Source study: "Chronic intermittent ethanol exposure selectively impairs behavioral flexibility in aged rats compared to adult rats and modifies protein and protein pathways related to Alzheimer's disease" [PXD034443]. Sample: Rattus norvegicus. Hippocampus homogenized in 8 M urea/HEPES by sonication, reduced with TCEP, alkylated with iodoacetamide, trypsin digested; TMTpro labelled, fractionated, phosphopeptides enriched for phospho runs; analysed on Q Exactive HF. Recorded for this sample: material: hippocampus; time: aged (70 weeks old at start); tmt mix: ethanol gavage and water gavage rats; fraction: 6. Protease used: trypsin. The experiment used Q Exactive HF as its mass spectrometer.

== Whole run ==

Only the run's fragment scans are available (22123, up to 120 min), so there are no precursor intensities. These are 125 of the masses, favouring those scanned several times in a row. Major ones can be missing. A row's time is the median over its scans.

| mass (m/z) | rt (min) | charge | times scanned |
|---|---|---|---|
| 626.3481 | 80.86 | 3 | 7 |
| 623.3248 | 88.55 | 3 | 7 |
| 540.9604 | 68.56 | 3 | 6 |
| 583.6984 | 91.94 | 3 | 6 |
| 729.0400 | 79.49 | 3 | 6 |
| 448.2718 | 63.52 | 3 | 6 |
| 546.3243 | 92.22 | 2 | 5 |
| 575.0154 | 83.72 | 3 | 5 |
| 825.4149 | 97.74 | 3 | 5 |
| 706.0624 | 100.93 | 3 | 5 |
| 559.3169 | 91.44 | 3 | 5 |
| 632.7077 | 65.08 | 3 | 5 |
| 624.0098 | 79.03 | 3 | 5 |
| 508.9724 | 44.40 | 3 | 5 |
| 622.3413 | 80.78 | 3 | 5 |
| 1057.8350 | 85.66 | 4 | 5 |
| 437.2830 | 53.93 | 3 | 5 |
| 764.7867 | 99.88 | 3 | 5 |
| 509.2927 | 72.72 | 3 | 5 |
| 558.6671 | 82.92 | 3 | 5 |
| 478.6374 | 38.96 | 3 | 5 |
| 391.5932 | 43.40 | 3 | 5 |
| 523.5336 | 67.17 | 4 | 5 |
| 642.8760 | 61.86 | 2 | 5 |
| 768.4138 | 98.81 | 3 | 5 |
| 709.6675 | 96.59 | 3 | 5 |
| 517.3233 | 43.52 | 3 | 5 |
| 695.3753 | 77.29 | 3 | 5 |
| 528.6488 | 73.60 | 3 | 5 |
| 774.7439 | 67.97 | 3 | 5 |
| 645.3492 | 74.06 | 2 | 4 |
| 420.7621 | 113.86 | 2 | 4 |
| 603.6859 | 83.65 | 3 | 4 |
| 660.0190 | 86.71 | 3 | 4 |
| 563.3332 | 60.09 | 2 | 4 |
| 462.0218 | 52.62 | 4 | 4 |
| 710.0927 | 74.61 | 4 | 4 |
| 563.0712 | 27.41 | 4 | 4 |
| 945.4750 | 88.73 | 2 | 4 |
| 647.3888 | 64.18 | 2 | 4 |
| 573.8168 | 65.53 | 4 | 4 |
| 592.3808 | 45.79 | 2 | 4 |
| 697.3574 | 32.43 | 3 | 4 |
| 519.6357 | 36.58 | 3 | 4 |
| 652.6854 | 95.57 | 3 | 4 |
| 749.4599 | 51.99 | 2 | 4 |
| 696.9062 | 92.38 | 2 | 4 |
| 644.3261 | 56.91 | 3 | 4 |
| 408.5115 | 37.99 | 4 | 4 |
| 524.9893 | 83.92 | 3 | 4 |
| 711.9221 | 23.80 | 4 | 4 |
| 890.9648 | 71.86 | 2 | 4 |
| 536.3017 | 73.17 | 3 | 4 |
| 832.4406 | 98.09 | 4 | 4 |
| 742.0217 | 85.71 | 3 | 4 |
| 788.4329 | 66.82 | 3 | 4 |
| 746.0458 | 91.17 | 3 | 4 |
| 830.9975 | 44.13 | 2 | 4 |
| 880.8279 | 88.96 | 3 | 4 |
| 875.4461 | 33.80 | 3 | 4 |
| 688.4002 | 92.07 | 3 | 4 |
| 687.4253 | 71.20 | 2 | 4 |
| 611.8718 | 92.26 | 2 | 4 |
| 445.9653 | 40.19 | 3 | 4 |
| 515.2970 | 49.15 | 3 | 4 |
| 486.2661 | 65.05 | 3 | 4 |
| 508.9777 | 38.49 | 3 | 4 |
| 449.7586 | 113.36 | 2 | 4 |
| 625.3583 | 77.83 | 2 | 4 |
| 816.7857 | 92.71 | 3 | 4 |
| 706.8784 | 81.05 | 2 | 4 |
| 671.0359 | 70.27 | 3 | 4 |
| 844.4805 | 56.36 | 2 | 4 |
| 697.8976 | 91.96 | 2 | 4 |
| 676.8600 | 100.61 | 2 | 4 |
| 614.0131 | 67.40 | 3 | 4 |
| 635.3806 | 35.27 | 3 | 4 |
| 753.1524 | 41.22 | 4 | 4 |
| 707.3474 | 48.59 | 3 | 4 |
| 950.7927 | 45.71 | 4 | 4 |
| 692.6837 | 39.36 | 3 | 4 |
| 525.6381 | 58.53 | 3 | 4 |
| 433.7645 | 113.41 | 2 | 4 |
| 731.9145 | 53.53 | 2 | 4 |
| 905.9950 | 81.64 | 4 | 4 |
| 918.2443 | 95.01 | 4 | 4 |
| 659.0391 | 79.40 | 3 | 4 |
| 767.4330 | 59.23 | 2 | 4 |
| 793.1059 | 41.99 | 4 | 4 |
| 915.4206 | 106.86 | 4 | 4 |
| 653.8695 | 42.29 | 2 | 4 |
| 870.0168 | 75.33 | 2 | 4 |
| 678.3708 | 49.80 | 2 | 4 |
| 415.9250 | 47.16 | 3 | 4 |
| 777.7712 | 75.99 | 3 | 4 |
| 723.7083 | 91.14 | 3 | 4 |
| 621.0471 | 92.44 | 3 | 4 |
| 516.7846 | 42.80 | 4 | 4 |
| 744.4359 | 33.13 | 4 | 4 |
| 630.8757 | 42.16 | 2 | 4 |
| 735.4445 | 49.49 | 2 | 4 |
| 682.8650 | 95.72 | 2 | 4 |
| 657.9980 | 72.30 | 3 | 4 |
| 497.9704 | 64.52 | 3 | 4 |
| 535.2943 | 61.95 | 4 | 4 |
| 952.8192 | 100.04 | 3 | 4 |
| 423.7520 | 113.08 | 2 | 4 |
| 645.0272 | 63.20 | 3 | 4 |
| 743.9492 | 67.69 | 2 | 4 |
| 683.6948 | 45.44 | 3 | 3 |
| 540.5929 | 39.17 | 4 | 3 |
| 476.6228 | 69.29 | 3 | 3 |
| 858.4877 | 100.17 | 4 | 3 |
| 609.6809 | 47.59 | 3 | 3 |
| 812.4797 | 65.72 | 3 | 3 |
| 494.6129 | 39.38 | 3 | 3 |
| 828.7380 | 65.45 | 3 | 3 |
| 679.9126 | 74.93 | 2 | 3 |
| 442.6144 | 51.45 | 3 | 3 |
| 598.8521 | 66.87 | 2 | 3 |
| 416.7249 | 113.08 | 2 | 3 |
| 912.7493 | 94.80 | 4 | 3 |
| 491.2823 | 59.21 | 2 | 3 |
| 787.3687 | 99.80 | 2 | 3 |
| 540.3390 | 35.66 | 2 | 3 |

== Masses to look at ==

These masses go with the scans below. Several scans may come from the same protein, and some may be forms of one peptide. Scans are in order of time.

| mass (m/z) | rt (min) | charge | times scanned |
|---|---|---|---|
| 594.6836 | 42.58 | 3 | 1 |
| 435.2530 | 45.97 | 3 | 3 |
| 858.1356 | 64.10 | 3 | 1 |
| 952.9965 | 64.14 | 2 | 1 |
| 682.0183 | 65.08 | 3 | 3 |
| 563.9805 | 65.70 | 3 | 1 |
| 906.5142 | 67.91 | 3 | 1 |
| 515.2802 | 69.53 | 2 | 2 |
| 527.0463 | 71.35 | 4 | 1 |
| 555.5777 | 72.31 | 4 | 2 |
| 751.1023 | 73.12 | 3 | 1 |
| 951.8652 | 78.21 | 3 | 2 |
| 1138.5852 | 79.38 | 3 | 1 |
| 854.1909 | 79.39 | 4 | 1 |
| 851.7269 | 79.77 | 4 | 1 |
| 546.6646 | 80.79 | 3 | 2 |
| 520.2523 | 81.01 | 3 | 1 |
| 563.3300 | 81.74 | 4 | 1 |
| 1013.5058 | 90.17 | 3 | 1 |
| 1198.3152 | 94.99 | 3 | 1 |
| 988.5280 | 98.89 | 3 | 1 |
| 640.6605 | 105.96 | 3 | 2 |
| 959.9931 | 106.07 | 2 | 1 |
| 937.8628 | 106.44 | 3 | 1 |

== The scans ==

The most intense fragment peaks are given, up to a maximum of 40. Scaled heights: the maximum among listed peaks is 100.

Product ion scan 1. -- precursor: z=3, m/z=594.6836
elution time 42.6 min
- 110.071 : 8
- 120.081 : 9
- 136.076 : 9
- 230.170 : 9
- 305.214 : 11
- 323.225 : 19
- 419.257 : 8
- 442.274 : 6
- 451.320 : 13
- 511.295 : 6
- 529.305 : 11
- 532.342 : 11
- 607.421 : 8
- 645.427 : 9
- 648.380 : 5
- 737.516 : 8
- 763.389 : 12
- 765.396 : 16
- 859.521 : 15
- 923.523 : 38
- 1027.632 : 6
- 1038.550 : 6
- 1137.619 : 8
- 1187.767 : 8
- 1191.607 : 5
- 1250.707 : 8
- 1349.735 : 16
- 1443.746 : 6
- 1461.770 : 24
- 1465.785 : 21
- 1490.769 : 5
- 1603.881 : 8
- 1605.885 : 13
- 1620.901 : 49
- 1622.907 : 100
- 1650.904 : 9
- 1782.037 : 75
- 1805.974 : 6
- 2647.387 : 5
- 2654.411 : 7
Assignments: 451.320: y1 +K(+304.21), 923.523: y6, 1038.550: y7 +D, 1137.619: y8 +V, 323.225: b3++ +(+304.21)-ALR
Top candidate: (+304.21)-ALRVDNAASEK(+304.21) - 90%
Protein: Cleavage stimulation factor subunit 2, tau variant (Cstf2t, A0ABK0L6W5)

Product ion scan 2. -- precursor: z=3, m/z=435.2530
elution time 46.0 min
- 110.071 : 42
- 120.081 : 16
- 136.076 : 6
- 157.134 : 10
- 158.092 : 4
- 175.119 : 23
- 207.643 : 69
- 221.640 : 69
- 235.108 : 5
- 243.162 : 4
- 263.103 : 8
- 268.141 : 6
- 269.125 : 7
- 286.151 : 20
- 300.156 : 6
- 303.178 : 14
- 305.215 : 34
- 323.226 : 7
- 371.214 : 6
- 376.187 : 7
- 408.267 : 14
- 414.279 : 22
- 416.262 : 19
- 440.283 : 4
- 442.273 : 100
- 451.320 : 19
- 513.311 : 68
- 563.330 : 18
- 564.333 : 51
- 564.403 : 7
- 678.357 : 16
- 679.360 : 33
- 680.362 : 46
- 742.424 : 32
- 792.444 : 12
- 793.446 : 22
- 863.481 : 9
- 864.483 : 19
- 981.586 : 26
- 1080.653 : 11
Assignments: 175.119: y1 +R, 303.178: y2 +Q, 416.262: y3 +I, 563.330: y4 +F, 678.357: y5 +D, 442.273: b1 +(+304.21)-H, 221.640: b1++, 513.311: b2 +A, 371.214: b4++ +LD, 158.092: y1-NH3, 286.151: y2-NH3, 414.279: a1, 235.108: internal DF-CO, 263.103: internal DF, 300.156: internal ALD, 376.187: internal LDF, 110.071: immonium H, 120.081: immonium F, 305.215: cleaved tag
Top candidate: (+304.21)-HALDFIQR - 99%
Protein: Aspartoacylase (Aspa, Q9R1T5)

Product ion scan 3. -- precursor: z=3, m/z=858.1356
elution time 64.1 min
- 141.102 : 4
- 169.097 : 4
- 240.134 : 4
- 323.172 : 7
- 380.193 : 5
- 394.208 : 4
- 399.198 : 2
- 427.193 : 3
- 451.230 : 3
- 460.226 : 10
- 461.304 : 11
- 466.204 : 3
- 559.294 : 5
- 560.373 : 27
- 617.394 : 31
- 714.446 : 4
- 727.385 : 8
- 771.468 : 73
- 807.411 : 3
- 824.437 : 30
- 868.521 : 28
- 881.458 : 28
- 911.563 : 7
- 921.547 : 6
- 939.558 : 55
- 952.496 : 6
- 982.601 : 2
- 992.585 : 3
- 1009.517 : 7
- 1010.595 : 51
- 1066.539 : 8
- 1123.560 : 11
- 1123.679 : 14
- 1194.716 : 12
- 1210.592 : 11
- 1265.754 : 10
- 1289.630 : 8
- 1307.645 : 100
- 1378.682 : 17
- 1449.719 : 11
Assignments: 460.226: y6, 559.294: y7 +V, 727.385: y9 +PA, 824.437: y10 +P, 881.458: y11 +G, 952.496: y12 +A, 1009.517: y13 +G, 1066.539: y14 +G, 1123.560: y15 +G, 1210.592: y16 +S, 1307.645: y17 +P, 1378.682: y18 +A, 1449.719: y19 +A, 461.304: b2 +(+304.21)-GV, 560.373: b3 +V, 617.394: b4 +G, 714.446: b5 +P, 771.468: b6 +G, 868.521: b7 +P, 939.558: b8 +A, 1010.595: b9 +A, 1123.679: b10 +I, 1194.716: b11 +A, 1265.754: b12 +A, 807.411: y10-NH3, 1289.630: y17-H2O, 921.547: b8-H2O, 992.585: b9-H2O, 911.563: a8, 982.601: a9, 141.102: internal PA-CO, 169.097: internal PA, 240.134: internal PAA, 323.172: internal PGPA, 394.208: internal PGPAA, 427.193: internal PSGGGA
Top candidate: (+304.21)-GVVGPGPAAIAAPSGGGAGPPAVGGGGGR - 99%
Protein: Oxysterol-binding protein (Osbp, D4A9D8)

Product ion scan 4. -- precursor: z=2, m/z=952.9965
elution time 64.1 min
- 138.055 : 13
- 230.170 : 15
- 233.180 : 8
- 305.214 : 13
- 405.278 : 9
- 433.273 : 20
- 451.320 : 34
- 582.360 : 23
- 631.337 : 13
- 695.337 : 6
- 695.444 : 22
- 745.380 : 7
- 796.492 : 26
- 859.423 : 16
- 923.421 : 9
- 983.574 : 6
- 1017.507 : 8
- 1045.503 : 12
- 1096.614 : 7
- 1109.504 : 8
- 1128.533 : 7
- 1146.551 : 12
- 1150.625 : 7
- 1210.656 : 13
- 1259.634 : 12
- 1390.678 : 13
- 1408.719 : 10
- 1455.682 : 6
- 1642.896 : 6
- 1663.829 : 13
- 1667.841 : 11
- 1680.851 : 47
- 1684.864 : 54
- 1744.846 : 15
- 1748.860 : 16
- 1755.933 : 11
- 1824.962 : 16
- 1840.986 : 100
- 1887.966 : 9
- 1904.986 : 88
Assignments: 451.320: y1 +K(+304.21), 582.360: y2 +M, 695.444: y3 +L, 796.492: y4 +T, 1096.614: y6 +NW, 1210.656: y7 +N, 433.273: b1 +(+304.21)-Q, 695.337: b3 +M(+15.99)D, 923.421: b5 +NN, 1109.504: b6 +W, 1408.719: y9-CH4SO, 1455.682: y9-NH3, 631.337: b3-CH4SO, 745.380: b4-CH4SO, 859.423: b5-CH4SO, 1045.503: b6-CH4SO, 1146.551: b7-CH4SO, 1259.634: b8-CH4SO, 1390.678: b9-CH4SO, 405.278: a1, 1904.986: precursor, 305.214: cleaved tag
Top candidate: (+304.21)-QM(+15.99)DNNWTLMK(+304.21) - 99%
Protein: Xaa-Pro aminopeptidase 1 (Xpnpep1, O54975)

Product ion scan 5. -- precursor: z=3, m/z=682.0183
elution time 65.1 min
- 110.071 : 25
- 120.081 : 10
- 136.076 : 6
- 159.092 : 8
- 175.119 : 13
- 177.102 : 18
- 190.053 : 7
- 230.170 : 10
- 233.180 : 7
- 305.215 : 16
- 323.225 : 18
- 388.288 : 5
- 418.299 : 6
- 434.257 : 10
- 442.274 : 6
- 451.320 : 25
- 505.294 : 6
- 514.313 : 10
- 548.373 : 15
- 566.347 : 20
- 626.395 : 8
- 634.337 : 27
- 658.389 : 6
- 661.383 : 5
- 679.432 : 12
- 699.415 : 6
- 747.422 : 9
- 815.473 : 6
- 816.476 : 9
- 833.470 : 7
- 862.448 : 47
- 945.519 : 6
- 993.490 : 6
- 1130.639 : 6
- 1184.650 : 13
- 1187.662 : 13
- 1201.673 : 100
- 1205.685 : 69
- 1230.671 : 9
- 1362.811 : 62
Assignments: 451.320: y1 +K(+304.21), 566.347: y2 +D, 679.432: y3 +L, 434.257: b1 +(+304.21)-E, 505.294: b2 +A, 634.337: b3 +E, 747.422: b4 +L, 862.448: b5 +D, 993.490: b6 +M, 305.215: cleaved tag
Top candidate: (+304.21)-EAELDMNEELDK(+304.21) - 99%
Protein: Platelet-activating factor acetylhydrolase IB subunit alpha (Pafah1b1, P63004)

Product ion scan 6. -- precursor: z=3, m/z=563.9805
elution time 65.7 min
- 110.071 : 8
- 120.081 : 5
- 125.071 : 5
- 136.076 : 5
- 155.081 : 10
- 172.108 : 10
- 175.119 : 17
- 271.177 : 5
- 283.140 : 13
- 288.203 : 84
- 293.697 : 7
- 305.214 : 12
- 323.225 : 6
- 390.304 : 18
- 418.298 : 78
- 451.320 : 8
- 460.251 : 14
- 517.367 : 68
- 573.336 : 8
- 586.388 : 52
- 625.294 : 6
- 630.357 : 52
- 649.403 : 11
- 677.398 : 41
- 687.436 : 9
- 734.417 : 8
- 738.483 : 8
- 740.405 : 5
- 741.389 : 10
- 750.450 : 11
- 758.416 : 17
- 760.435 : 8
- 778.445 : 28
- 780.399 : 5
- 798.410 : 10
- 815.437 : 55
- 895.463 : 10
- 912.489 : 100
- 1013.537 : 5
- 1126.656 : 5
Assignments: 175.119: y1 +R, 288.203: y2 +L, 460.251: y4 +GD, 573.336: y5 +L, 630.357: y6 +G, 758.416: y7 +Q, 815.437: y8 +G, 912.489: y9 +P, 1013.537: y10 +T, 418.298: b1 +(+304.21)-I, 517.367: b2 +V, 677.398: b3 +C(+57.02), 778.445: b4 +T, 271.177: y2-NH3, 740.405: y7-H2O, 741.389: y7-NH3, 798.410: y8-NH3, 895.463: y9-NH3, 760.435: b4-H2O, 390.304: a1, 649.403: a3, 750.450: a4, 155.081: internal PG, 283.140: internal PGQ, 305.214: cleaved tag
Top candidate: (+304.21)-IVC(+57.02)TPGQGLGDLR - 99%
Protein: Transportin 3 (Tnpo3, D4AAM0)

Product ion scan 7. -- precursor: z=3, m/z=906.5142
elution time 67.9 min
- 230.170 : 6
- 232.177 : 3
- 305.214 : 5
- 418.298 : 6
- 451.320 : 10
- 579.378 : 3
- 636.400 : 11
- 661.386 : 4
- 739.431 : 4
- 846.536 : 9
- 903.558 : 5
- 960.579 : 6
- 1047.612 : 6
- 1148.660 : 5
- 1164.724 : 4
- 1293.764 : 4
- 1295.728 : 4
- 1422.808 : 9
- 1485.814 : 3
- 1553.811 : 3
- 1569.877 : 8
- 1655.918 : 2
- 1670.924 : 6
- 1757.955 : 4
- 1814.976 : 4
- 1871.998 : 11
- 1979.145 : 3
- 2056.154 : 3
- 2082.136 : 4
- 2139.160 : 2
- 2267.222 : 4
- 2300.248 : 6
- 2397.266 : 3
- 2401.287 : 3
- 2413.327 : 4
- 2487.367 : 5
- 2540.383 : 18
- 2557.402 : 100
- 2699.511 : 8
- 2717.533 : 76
Assignments: 451.320: y1 +K(+304.21), 579.378: y2 +Q, 636.400: y3 +G, 846.536: y5 +PL, 903.558: y6 +G, 960.579: y7 +G, 1047.612: y8 +S, 1148.660: y9 +T, 1295.728: y10 +F, 1553.811: y12 +EE, 2300.248: y16, 418.298: b1 +(+304.21)-L, 661.386: b3 +NE, 1164.724: b5 +AK(+304.21), 1293.764: b6 +E, 1422.808: b7 +E, 1569.877: b8 +F, 1670.924: b9 +T, 1757.955: b10 +S, 1814.976: b11 +G, 1871.998: b12 +G, 2082.136: b14 +PL, 2139.160: b15 +G, 2267.222: b16 +Q, 2717.533: precursor, 305.214: cleaved tag
Top candidate: (+304.21)-LNEAK(+304.21)EEFTSGGPLGQK(+304.21) - 99%
Protein: Platelet-activating factor acetylhydrolase IB subunit alpha (Pafah1b1, P63004)

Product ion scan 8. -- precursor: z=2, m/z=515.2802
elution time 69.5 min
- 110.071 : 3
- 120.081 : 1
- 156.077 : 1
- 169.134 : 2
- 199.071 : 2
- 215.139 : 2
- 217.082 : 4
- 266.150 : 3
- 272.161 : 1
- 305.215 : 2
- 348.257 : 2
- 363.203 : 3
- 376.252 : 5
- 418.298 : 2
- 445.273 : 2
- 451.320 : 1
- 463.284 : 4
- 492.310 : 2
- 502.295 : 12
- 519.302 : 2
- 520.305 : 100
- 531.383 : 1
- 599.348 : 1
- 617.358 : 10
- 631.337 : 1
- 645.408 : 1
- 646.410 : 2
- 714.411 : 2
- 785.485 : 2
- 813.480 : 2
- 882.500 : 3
Assignments: 451.320: y1 +K(+304.21), 813.480: y5, 217.082: b2 +(+42.01)-SS, 882.500: y6-H2O, 199.071: b2-H2O, 120.081: immonium F, 305.215: cleaved tag
Top candidate: (+42.01)-SSFGTGK(+304.21) - 90%
Protein: Echinoderm microtubule-associated protein-like 2 (Eml2, Q6P6T4)

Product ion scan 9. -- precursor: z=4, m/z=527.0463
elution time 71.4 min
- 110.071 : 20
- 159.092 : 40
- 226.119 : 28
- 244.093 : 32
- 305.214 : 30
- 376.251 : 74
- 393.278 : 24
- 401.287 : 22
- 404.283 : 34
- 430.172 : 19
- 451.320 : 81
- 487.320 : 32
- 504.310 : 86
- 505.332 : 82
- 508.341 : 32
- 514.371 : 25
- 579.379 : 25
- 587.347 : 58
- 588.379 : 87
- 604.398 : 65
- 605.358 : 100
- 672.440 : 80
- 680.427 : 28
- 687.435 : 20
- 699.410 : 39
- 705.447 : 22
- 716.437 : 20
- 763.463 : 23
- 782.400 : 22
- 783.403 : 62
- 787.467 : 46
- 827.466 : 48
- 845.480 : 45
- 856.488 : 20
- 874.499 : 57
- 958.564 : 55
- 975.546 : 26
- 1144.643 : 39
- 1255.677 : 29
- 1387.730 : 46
Assignments: 451.320: y1 +K(+304.21), 588.379: y2 +H, 716.437: y3 +Q, 845.480: y4 +E, 958.564: y5 +L, 1144.643: y6 +W, 1387.730: y8 +DQ, 376.251: b1 +(+304.21)-A, 504.310: b2 +Q, 605.358: b3 +T, 699.410: y3-NH3, 827.466: y4-H2O, 1255.677: y7-NH3, 587.347: b3-H2O, 244.093: internal DQ, 430.172: internal DQW, 110.071: immonium H, 159.092: immonium W, 305.214: cleaved tag
Top candidate: (+304.21)-AQTLDQWLEQHK(+304.21) - 99%
Protein: NmrA-like family domain-containing protein 1 (Fragments) (Nmral1, P86172)

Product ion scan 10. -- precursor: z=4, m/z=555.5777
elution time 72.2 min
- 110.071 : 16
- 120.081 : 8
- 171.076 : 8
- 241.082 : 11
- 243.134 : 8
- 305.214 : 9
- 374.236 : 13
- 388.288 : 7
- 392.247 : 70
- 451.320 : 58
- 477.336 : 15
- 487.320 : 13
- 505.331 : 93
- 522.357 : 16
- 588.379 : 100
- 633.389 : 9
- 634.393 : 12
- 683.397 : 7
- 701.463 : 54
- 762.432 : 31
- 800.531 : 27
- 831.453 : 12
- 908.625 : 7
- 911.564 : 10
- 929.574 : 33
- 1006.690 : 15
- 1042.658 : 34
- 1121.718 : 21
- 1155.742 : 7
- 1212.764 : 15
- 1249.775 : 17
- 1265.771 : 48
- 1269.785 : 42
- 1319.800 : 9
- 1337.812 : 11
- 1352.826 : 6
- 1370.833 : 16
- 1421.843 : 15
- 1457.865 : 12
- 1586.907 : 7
Assignments: 451.320: y1 +K(+304.21), 588.379: y2 +H, 701.463: y3 +L, 800.531: y4 +V, 929.574: y5 +E, 1042.658: y6 +I, 1155.742: y7 +I, 1212.764: y8 +G, 1269.785: y9 +G, 1370.833: y10 +T, 1457.865: y11 +S, 1586.907: y12 +E, 392.247: b1 +(+304.21)-S, 505.331: b2 +I, 633.389: b3 +Q, 762.432: b4 +E, 911.564: y5-H2O, 1352.826: y10-H2O, 487.320: b2-H2O, 831.453: b5-H2O, 477.336: a2, 243.134: internal IE, 110.071: immonium H, 305.214: cleaved tag
Top candidate: (+304.21)-SIQESTGGIIEVLHK(+304.21) - 99%
Protein: Peroxisomal multifunctional enzyme type 2 (Hsd17b4, P97852)

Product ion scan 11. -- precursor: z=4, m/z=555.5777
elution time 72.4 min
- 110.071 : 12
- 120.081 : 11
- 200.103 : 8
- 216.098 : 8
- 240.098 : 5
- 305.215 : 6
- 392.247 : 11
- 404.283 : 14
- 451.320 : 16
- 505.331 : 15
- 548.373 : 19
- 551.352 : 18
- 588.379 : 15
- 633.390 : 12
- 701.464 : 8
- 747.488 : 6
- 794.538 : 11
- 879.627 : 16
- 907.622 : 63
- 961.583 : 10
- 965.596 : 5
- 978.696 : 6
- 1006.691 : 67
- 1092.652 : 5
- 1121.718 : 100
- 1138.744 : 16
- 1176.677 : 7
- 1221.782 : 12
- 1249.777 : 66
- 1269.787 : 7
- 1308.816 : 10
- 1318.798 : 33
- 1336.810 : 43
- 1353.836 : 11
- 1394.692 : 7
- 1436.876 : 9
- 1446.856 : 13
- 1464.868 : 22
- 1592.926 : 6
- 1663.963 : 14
Same precursor as scan 10 and at about the same time. Shared peaks include scan 10's b1, b2, b3, y1, y2, y3 and y9.
Assignments: 451.320: y1 +K(+304.21), 588.379: y2 +H, 701.464: y3 +L, 1269.787: y9, 392.247: b1 +(+304.21)-S, 505.331: b2 +I, 633.390: b3 +Q, 110.071: immonium H, 305.215: cleaved tag
Top candidate: (+304.21)-SIQESTGGIIEVLHK(+304.21) - 90%
Protein: Peroxisomal multifunctional enzyme type 2 (Hsd17b4, P97852)

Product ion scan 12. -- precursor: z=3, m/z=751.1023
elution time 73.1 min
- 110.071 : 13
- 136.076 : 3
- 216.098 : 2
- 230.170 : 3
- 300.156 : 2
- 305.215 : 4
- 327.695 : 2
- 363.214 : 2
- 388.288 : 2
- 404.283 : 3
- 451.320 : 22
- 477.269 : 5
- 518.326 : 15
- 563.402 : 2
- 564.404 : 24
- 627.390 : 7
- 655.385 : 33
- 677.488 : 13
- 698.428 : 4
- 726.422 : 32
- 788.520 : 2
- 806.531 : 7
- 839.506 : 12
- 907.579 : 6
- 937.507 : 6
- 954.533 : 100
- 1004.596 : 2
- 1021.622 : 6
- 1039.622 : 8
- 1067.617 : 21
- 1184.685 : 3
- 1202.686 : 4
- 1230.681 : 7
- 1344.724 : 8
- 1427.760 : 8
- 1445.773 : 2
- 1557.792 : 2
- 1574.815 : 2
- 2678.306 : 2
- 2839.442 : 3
Assignments: 451.320: y1 +K(+304.21), 564.404: y2 +L, 677.488: y3 +I, 806.531: y4 +E, 907.579: y5 +T, 1021.622: y6 +N, 1184.685: y7 +Y, 404.283: b1 +(+304.21)-V, 518.326: b2 +N, 655.385: b3 +H, 726.422: b4 +A, 839.506: b5 +L, 954.533: b6 +D, 1067.617: b7 +L, 1230.681: b8 +Y, 1344.724: b9 +N, 1445.773: b10 +T, 1574.815: b11 +E, 788.520: y4-H2O, 1004.596: y6-NH3, 937.507: b6-NH3, 1427.760: b10-H2O, 1557.792: b11-NH3, 627.390: a3, 698.428: a4, 1039.622: a7, 1202.686: a8, 216.098: internal NT, 300.156: internal ALD, 110.071: immonium H, 136.076: immonium Y, 305.215: cleaved tag
Top candidate: (+304.21)-VNHALDLYNTEILK(+304.21) - 99%
Protein: BMP/retinoic acid-inducible neural-specific protein 1 (Brinp1, Q925T8)

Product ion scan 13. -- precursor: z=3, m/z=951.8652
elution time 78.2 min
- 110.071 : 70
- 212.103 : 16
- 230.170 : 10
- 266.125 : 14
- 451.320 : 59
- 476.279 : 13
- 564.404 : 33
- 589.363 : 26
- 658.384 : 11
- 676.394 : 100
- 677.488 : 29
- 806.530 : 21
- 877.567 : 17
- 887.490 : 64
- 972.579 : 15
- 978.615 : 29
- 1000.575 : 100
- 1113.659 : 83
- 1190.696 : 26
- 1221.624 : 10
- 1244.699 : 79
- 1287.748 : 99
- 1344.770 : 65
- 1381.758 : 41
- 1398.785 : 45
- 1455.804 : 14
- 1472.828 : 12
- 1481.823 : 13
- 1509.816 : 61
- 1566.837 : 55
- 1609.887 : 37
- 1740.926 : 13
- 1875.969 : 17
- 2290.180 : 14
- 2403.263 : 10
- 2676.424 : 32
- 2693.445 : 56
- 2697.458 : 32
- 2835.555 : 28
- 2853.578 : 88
Assignments: 451.320: y1 +K(+304.21), 564.404: y2 +I, 677.488: y3 +L, 806.530: y4 +E, 877.567: y5 +A, 978.615: y6 +T, 1190.696: y8 +PD, 1287.748: y9 +P, 1344.770: y10 +G, 1472.828: y11 +Q, 1609.887: y12 +H, 1740.926: y13 +M, 476.279: b2 +(+304.21)-GN, 589.363: b3 +L, 676.394: b4 +S, 887.490: b6 +PN, 1000.575: b7 +L, 1113.659: b8 +L, 1244.699: b9 +M, 1381.758: b10 +H, 1509.816: b11 +Q, 1566.837: b12 +G, 1875.969: b15 +PPD, 2290.180: b19, 2403.263: b20 +I, 1455.804: y11-NH3, 658.384: b4-H2O, 972.579: a7, 1481.823: a11, 2853.578: precursor, 212.103: internal PN, 266.125: internal HQ, 110.071: immonium H
Top candidate: (+304.21)-GNLSPNLLMHQGPPDTAELIK(+304.21) - 99%
Protein: Alpha-ketoglutarate dehydrogenase subunit 4 (Kgd4, A0A8I6GIV1)

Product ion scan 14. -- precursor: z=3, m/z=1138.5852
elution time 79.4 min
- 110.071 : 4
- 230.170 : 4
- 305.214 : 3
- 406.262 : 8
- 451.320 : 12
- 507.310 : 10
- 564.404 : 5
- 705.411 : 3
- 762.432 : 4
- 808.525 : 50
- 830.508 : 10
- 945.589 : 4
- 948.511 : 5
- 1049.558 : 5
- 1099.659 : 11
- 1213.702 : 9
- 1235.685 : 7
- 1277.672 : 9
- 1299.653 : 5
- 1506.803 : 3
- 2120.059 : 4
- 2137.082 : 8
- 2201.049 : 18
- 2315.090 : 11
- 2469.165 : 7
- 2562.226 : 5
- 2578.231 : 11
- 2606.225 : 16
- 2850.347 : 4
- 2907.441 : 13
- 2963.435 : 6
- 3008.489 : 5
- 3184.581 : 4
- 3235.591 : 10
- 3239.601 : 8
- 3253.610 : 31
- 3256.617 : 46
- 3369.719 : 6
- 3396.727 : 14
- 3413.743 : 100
Assignments: 451.320: y1 +K(+304.21), 564.404: y2 +I, 808.525: y4 +PF, 945.589: y5 +H, 1099.659: y7 +PG, 1213.702: y8 +N, 1506.803: y11 +GVD(+21.98), 2137.082: y16, 2907.441: y23, 3008.489: y24 +T, 406.262: b1 +(+304.21)-T, 507.310: b2 +T, 705.411: b4 +PT, 762.432: b5 +G, 948.511: b6 +W, 1049.558: b7 +T, 1277.672: b9 +LD, 2201.049: b17, 2315.090: b18 +N, 2469.165: b20 +PG, 2606.225: b21 +H, 2850.347: b23 +PF, 2963.435: b24 +I, 2120.059: y16-NH3, 2578.231: a21, 3413.743: precursor, 110.071: immonium H, 305.214: cleaved tag
Top candidate: (+304.21)-TTPTGWTLDQC(+57.02)IQTGVDNPGHPFIK(+304.21) + a sodium ion in place of a proton (+21.982 Da) (site open) - 90%
Protein: Creatine kinase U-type, mitochondrial (Ckmt1, P25809)

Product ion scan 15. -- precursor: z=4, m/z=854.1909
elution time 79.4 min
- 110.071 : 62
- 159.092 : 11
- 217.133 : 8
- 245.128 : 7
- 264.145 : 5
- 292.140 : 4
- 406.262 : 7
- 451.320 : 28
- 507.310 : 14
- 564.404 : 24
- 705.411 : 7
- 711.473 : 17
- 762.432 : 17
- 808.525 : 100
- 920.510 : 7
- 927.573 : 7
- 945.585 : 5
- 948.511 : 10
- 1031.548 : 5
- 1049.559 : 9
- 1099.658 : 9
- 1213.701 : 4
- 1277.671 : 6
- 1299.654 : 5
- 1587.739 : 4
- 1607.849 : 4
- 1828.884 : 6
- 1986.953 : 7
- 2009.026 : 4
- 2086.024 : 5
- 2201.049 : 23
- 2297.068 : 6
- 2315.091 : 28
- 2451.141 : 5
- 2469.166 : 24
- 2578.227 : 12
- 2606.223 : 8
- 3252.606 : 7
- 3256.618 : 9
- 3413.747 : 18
Same neutral mass and time as scan 14, whose b18, b20, b21, y2, y4, y5, y7 and y8 recur. So it is probably the same peptide, although on its own this scan gives no match.
Assignments: -
Top candidate: no peptide assigned

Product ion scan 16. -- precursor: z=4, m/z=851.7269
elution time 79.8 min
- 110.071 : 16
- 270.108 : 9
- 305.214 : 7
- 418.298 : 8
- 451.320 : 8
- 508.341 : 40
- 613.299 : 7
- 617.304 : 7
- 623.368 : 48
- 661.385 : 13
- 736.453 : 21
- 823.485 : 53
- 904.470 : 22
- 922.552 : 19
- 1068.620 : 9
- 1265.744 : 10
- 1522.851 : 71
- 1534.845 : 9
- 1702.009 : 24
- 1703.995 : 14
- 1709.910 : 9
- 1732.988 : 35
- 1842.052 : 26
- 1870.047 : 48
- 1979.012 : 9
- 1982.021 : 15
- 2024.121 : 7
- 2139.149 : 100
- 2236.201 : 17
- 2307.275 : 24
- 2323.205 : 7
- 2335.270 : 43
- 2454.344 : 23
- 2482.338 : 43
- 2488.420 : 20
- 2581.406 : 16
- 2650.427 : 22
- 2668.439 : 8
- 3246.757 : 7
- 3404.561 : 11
Assignments: 451.320: y1 +K(+304.21), 508.341: y2 +G, 623.368: y3 +D, 736.453: y4 +L, 823.485: y5 +S, 922.552: y6 +V, 1265.744: y9 +PVF, 1534.845: y12 +PGD, 418.298: b1 +(+304.21)-L, 661.385: b3 +QD, 904.470: b5 +QD, 1522.851: b7 +WK(+304.21), 1732.988: b9 +PL, 1870.047: b10 +H, 2024.121: b12 +PG, 2139.149: b13 +D, 2236.201: b14 +P, 2335.270: b15 +V, 2482.338: b16 +F, 2581.406: b17 +V, 2668.439: b18 +S, 2650.427: b18-H2O, 1842.052: a10, 2307.275: a15, 2454.344: a16, 270.108: internal PGD, 613.299: internal PGDPVF, 617.304: internal PLHPGD, 110.071: immonium H, 305.214: cleaved tag
Top candidate: (+304.21)-LQDQDWK(+304.21)PLHPGDPVFVSLDGK(+304.21) - 99%
Protein: Aspartoacylase (Aspa, Q9R1T5)

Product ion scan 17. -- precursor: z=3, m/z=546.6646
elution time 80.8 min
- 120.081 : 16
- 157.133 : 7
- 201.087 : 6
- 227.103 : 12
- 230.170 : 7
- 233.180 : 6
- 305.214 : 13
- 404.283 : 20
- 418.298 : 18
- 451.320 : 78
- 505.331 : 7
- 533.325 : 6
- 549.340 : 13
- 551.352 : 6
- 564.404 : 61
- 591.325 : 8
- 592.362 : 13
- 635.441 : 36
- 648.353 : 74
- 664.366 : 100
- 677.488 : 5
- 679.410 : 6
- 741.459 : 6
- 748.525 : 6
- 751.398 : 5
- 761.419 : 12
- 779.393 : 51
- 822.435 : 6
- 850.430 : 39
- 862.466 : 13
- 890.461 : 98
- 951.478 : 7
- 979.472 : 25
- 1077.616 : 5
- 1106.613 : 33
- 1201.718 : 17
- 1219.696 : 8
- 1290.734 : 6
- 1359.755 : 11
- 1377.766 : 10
Assignments: 451.320: y1 +K(+304.21), 564.404: y2 +L, 635.441: y3 +A, 748.525: y4 +I, 418.298: b1 +(+304.21)-I, 549.340: b2 +M, 664.366: b3 +D, 761.419: b4 +P, 890.461: b5 +E, 862.466: a5, 227.103: internal PE, 305.214: cleaved tag
Top candidate: (+304.21)-IMDPEIALK(+304.21) - 99%
Protein: Cleavage stimulation factor subunit 2, tau variant (Cstf2t, A0ABK0L6W5)

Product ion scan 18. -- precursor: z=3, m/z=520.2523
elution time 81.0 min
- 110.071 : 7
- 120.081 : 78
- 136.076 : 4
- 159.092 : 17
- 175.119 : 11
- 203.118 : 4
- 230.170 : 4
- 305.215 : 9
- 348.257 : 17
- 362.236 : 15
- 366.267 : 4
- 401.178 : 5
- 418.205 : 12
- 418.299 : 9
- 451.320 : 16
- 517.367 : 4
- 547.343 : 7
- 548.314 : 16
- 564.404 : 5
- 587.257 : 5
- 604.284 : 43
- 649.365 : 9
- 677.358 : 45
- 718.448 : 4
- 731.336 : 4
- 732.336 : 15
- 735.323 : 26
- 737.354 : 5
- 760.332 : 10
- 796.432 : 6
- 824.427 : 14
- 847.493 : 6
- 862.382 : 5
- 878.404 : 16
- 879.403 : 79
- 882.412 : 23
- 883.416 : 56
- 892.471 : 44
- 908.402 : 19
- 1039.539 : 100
Assignments: 175.119: y1 +R, 418.205: y3 +NE, 604.284: y4 +W, 735.323: y5 +M, 362.236: b1 +(+304.21)-G, 548.314: b2 +W, 677.358: b3 +E, 824.427: b4 +F, 401.178: y3-NH3, 587.257: y4-NH3, 649.365: a3, 796.432: a4, 120.081: immonium F, 159.092: immonium W, 305.215: cleaved tag
Top candidate: (+304.21)-GWEFMWNER - 99%
Protein: Creatine kinase U-type, mitochondrial (Ckmt1, P25809) (or a close relative)

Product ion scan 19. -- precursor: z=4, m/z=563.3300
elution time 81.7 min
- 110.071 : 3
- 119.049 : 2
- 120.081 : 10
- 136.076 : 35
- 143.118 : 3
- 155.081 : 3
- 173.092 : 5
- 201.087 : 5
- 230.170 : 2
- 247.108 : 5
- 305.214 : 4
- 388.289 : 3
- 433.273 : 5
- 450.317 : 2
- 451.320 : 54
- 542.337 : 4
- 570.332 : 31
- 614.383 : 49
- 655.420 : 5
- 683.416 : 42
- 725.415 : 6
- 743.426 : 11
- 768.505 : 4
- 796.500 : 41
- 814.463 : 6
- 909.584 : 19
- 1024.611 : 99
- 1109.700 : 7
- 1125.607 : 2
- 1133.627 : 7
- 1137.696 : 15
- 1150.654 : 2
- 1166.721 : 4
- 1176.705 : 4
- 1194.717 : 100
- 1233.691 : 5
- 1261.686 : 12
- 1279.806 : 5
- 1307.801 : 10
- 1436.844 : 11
Assignments: 451.320: y1 +K(+304.21), 614.383: y2 +Y, 743.426: y3 +E, 814.463: y4 +A, 433.273: b1 +(+304.21)-Q, 570.332: b2 +H, 683.416: b3 +L, 796.500: b4 +L, 909.584: b5 +L, 1024.611: b6 +D, 1137.696: b7 +L, 1194.717: b8 +G, 1307.801: b9 +L, 1436.844: b10 +E, 725.415: y3-H2O, 1176.705: b8-H2O, 542.337: a2, 655.420: a3, 768.505: a4, 1109.700: a7, 1166.721: a8, 1279.806: a9, 173.092: internal EA-CO, 201.087: internal EA, 110.071: immonium H, 136.076: immonium Y, 305.214: cleaved tag
Top candidate: (+304.21)-QHLLLDLGLEAEYK(+304.21) - 99%
Protein: Xaa-Pro aminopeptidase 1 (Xpnpep1, O54975)

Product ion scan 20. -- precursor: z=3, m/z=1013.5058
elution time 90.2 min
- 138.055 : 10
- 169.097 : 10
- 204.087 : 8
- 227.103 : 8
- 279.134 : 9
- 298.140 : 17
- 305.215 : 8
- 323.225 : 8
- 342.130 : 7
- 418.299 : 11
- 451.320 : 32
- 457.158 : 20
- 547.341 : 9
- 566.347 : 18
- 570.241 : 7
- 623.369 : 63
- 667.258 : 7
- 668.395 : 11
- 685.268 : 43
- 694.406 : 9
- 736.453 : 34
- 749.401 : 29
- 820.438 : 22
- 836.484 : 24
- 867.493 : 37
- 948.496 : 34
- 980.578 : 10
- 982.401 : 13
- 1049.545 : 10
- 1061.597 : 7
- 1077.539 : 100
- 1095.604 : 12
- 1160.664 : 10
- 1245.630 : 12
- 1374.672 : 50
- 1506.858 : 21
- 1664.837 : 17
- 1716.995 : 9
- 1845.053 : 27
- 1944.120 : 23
Assignments: 451.320: y1 +K(+304.21), 566.347: y2 +N(+0.98), 623.369: y3 +G, 736.453: y4 +L, 867.493: y5 +M, 980.578: y6 +I, 1095.604: y7 +D, 1664.837: y12, 418.299: b1 +(+304.21)-I, 547.341: b2 +E, 749.401: b4 +SD, 820.438: b5 +A, 948.496: b6 +Q, 1077.539: b7 +E, 1245.630: b9 +PA, 1374.672: b10 +E, 1049.545: a7, 169.097: internal PA, 227.103: internal EP, 298.140: internal EPA, 342.130: internal PED, 457.158: internal PEDD, 570.241: internal PEDDL, 685.268: internal PEDDLD, 305.215: cleaved tag
Top candidate: (+304.21)-IESDAQEPAEPEDDLDIMLGN(+0.98)K(+304.21) - 99%
Protein: Eukaryotic translation initiation factor 2 subunit 2 (Eif2s2, A6KI11)

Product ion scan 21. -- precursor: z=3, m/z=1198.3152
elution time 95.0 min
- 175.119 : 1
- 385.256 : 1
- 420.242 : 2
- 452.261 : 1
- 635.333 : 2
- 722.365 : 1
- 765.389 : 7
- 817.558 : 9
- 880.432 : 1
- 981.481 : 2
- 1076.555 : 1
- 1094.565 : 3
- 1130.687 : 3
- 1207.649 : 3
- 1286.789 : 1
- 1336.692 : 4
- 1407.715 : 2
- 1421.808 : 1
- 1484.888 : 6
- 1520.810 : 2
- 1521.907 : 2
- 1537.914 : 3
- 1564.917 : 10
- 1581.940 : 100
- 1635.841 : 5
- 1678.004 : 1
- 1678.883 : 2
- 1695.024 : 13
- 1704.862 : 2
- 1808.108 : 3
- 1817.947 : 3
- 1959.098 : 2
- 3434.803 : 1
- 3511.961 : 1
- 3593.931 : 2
Assignments: -
Top candidate: no reliable match

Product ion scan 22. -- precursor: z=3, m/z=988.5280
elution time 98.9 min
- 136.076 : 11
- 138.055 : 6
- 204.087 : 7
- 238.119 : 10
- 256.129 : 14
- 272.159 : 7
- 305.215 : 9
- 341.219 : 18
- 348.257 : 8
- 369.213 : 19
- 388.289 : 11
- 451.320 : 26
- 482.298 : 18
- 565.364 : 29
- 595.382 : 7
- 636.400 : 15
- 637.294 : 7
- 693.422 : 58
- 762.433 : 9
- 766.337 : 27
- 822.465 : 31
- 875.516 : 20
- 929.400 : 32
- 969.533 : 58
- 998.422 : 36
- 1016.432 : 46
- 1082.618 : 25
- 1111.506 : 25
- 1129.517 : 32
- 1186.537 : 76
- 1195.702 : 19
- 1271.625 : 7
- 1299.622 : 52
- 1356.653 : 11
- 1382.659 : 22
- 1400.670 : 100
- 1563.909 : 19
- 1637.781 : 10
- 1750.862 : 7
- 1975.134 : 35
Assignments: 451.320: y1 +K(+304.21), 565.364: y2 +N, 636.400: y3 +A, 693.422: y4 +G, 822.465: y5 +E, 969.533: y6 +F, 1082.618: y7 +I, 1195.702: y8 +L, 1563.909: y12, 637.294: b3 +(+304.21)-DGC(+57.02), 766.337: b4 +E, 929.400: b5 +Y, 1016.432: b6 +S, 1129.517: b7 +L, 1186.537: b8 +G, 1299.622: b9 +L, 1400.670: b10 +T, 998.422: b6-H2O, 1111.506: b7-H2O, 1382.659: b10-H2O, 1637.781: b13-H2O, 1750.862: b14-H2O, 1271.625: a9, 238.119: internal PTG-H2O, 256.129: internal PTG, 272.159: internal GLT, 369.213: internal GLTP, 482.298: internal PTGIL, 595.382: internal PTGILI, 136.076: immonium Y, 305.215: cleaved tag
Top candidate: (+304.21)-DGC(+57.02)EYSLGLTPTGILIFEGANK(+304.21) - 99%
Protein: Band 4.1-like protein 4B (Epb41l4b, B2RYE5)

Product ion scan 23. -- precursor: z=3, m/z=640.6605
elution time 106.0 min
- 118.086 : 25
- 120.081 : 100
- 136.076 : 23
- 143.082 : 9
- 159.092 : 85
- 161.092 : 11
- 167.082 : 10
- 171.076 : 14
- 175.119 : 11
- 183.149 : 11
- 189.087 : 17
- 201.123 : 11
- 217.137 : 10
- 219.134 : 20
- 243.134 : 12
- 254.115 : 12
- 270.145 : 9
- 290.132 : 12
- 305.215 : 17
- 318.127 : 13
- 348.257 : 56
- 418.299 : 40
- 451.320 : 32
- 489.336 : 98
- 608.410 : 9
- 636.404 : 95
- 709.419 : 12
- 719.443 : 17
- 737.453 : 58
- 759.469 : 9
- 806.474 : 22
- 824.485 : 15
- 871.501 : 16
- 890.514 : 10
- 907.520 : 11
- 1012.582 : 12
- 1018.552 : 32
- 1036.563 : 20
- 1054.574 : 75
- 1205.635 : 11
Assignments: 118.086: y1 +V, 219.134: y2 +T, 418.299: b1 +(+304.21)-L, 489.336: b2 +A, 636.404: b3 +F, 737.453: b4 +T, 824.485: b5 +S, 1054.574: b7 +TE, 201.123: y2-H2O, 719.443: b4-H2O, 806.474: b5-H2O, 907.520: b6-H2O, 1036.563: b7-H2O, 608.410: a3, 161.092: internal TS-CO, 171.076: internal TS-H2O, 189.087: internal TS, 243.134: internal LE, 290.132: internal WM-CO, 318.127: internal WM, 120.081: immonium F, 159.092: immonium W, 305.215: cleaved tag
Top candidate: (+304.21)-LAFTSTEWMLESTV selected as M+1 - 90%
Protein: Leucine-rich repeat and fibronectin type III domain-containing protein 1 (Lrfn1, P0C7J6)

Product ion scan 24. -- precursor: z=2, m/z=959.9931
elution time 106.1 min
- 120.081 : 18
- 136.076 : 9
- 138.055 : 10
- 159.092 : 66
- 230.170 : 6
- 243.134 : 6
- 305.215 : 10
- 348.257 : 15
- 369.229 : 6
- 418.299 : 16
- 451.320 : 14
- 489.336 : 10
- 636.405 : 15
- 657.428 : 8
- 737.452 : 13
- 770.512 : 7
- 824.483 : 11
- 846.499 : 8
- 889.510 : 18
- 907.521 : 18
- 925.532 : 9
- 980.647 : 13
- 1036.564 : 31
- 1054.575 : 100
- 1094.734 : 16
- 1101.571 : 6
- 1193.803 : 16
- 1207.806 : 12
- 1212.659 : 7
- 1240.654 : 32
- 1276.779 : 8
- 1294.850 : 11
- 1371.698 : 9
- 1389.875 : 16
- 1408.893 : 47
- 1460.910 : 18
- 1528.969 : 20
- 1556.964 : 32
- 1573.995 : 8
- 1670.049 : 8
Assignments: 418.299: b1 +(+304.21)-L, 489.336: b2 +A, 636.405: b3 +F, 737.452: b4 +T, 824.483: b5 +S, 925.532: b6 +T, 1054.575: b7 +E, 1240.654: b8 +W, 1371.698: b9 +M, 907.521: b6-H2O, 1036.564: b7-H2O, 1212.659: a8, 243.134: internal LE, 120.081: immonium F, 159.092: immonium W, 305.215: cleaved tag
Top candidate: (+304.21)-LAFTSTEWMLESTV - 99%
Protein: Leucine-rich repeat and fibronectin type III domain-containing protein 1 (Lrfn1, P0C7J6)

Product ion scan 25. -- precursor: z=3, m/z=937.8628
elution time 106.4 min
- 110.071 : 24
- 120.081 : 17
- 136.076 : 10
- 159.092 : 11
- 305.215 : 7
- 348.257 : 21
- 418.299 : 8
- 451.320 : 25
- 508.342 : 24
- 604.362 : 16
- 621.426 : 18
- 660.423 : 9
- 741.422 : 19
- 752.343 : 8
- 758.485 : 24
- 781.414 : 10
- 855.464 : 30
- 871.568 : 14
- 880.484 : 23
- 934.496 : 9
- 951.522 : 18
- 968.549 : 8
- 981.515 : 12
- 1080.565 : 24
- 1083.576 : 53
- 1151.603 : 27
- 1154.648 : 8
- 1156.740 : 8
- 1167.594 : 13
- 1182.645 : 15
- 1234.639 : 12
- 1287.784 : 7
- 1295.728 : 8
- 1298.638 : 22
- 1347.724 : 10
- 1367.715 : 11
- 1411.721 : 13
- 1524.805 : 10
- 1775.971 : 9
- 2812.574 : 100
Assignments: 451.320: y1 +K(+304.21), 508.342: y2 +G, 621.426: y3 +L, 758.485: y4 +H, 871.568: y5 +L, 1156.740: y8 +ATI, 1287.784: y9 +M, 781.414: b4, 880.484: b5 +V, 951.522: b6 +A, 1080.565: b7 +E, 1151.603: b8 +A, 1298.638: b9 +M(+15.99), 1411.721: b10 +L, 1524.805: b11 +L, 934.496: b6-NH3, 1234.639: b9-CH4SO, 1347.724: b10-CH4SO, 110.071: immonium H, 120.081: immonium F, 305.215: cleaved tag
Top candidate: (+304.21)-QNSFVAEAM(+15.99)LLMATILHLGK(+304.21) - 99%
Protein: Coatomer subunit beta (Copb1, P23514)

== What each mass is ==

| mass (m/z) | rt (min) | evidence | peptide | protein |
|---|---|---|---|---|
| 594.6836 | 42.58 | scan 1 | (+304.21)-ALRVDNAASEK(+304.21) | Cstf2t |
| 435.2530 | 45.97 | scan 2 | (+304.21)-HALDFIQR | Aspa |
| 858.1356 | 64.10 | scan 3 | (+304.21)-GVVGPGPAAIAAPSGGGAGPPAVGGGGGR | Osbp |
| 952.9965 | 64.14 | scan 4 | (+304.21)-QM(+15.99)DNNWTLMK(+304.21) | Xpnpep1 |
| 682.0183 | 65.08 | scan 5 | (+304.21)-EAELDMNEELDK(+304.21) | Pafah1b1 |
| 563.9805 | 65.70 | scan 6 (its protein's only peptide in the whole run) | (+304.21)-IVC(+57.02)TPGQGLGDLR | Tnpo3 (rests on one peptide) |
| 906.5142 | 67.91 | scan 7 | (+304.21)-LNEAK(+304.21)EEFTSGGPLGQK(+304.21) | Pafah1b1 |
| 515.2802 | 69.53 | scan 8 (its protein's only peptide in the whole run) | (+42.01)-SSFGTGK(+304.21) | Eml2 (rests on one peptide) |
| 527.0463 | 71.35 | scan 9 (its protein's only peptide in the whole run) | (+304.21)-AQTLDQWLEQHK(+304.21) | Nmral1 (rests on one peptide) |
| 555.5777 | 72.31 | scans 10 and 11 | (+304.21)-SIQESTGGIIEVLHK(+304.21) | Hsd17b4 |
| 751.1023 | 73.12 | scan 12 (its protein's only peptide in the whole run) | (+304.21)-VNHALDLYNTEILK(+304.21) | Brinp1 (rests on one peptide) |
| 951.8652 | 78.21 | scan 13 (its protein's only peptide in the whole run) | (+304.21)-GNLSPNLLMHQGPPDTAELIK(+304.21) | Kgd4 (rests on one peptide) |
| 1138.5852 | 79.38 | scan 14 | (+304.21)-TTPTGWTLDQC(+57.02)IQTGVDNPGHPFIK(+304.21) with a sodium ion in place of a proton (+21.982 Da) (unlocalised) | Ckmt1 |
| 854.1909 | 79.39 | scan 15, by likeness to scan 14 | (+304.21)-TTPTGWTLDQC(+57.02)IQTGVDNPGHPFIK(+304.21) with a sodium ion in place of a proton (+21.982 Da) (unlocalised) | Ckmt1 |
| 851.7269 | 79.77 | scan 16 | (+304.21)-LQDQDWK(+304.21)PLHPGDPVFVSLDGK(+304.21) | Aspa |
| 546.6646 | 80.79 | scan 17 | (+304.21)-IMDPEIALK(+304.21) | Cstf2t |
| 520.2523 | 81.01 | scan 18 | (+304.21)-GWEFMWNER | Ckmt1 (or a close relative) |
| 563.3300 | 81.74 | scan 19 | (+304.21)-QHLLLDLGLEAEYK(+304.21) | Xpnpep1 |
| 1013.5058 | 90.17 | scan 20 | (+304.21)-IESDAQEPAEPEDDLDIMLGN(+0.98)K(+304.21) | Eif2s2 |
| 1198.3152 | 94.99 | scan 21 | unlabelled | - |
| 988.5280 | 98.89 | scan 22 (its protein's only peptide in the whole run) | (+304.21)-DGC(+57.02)EYSLGLTPTGILIFEGANK(+304.21) | Epb41l4b (rests on one peptide) |
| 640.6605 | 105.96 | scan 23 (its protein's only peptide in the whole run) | (+304.21)-LAFTSTEWMLESTV selected as M+1 | Lrfn1 (rests on one peptide) |
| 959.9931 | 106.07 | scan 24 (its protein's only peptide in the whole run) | (+304.21)-LAFTSTEWMLESTV | Lrfn1 (rests on one peptide) |
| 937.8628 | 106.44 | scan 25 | (+304.21)-QNSFVAEAM(+15.99)LLMATILHLGK(+304.21) | Copb1 |

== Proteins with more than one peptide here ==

- Scans 1 and 17: 2 peptides of Cleavage stimulation factor subunit 2, tau variant (Cstf2t, A0ABK0L6W5). These scans cover residues 86-96 and 181-189 of its 629 residues.
- Scans 2 and 16: 2 peptides of Aspartoacylase (Aspa, Q9R1T5). These scans cover residues 200-207 and 246-267 of its 312 residues.
- Scans 4 and 19: 2 peptides of Xaa-Pro aminopeptidase 1 (Xpnpep1, O54975). These scans cover residues 85-94 and 249-262 of its 623 residues.
- Scans 5 and 7: 2 peptides of Platelet-activating factor acetylhydrolase IB subunit alpha (Pafah1b1, P63004). These scans cover residues 34-45 and 72-88 of its 410 residues.
- Scans 14 and 18: 2 peptides of Creatine kinase U-type, mitochondrial (Ckmt1, P25809). These scans cover residues 80-104 and 302-310 of its 418 residues. 1 of the peptides could also come from a close relative.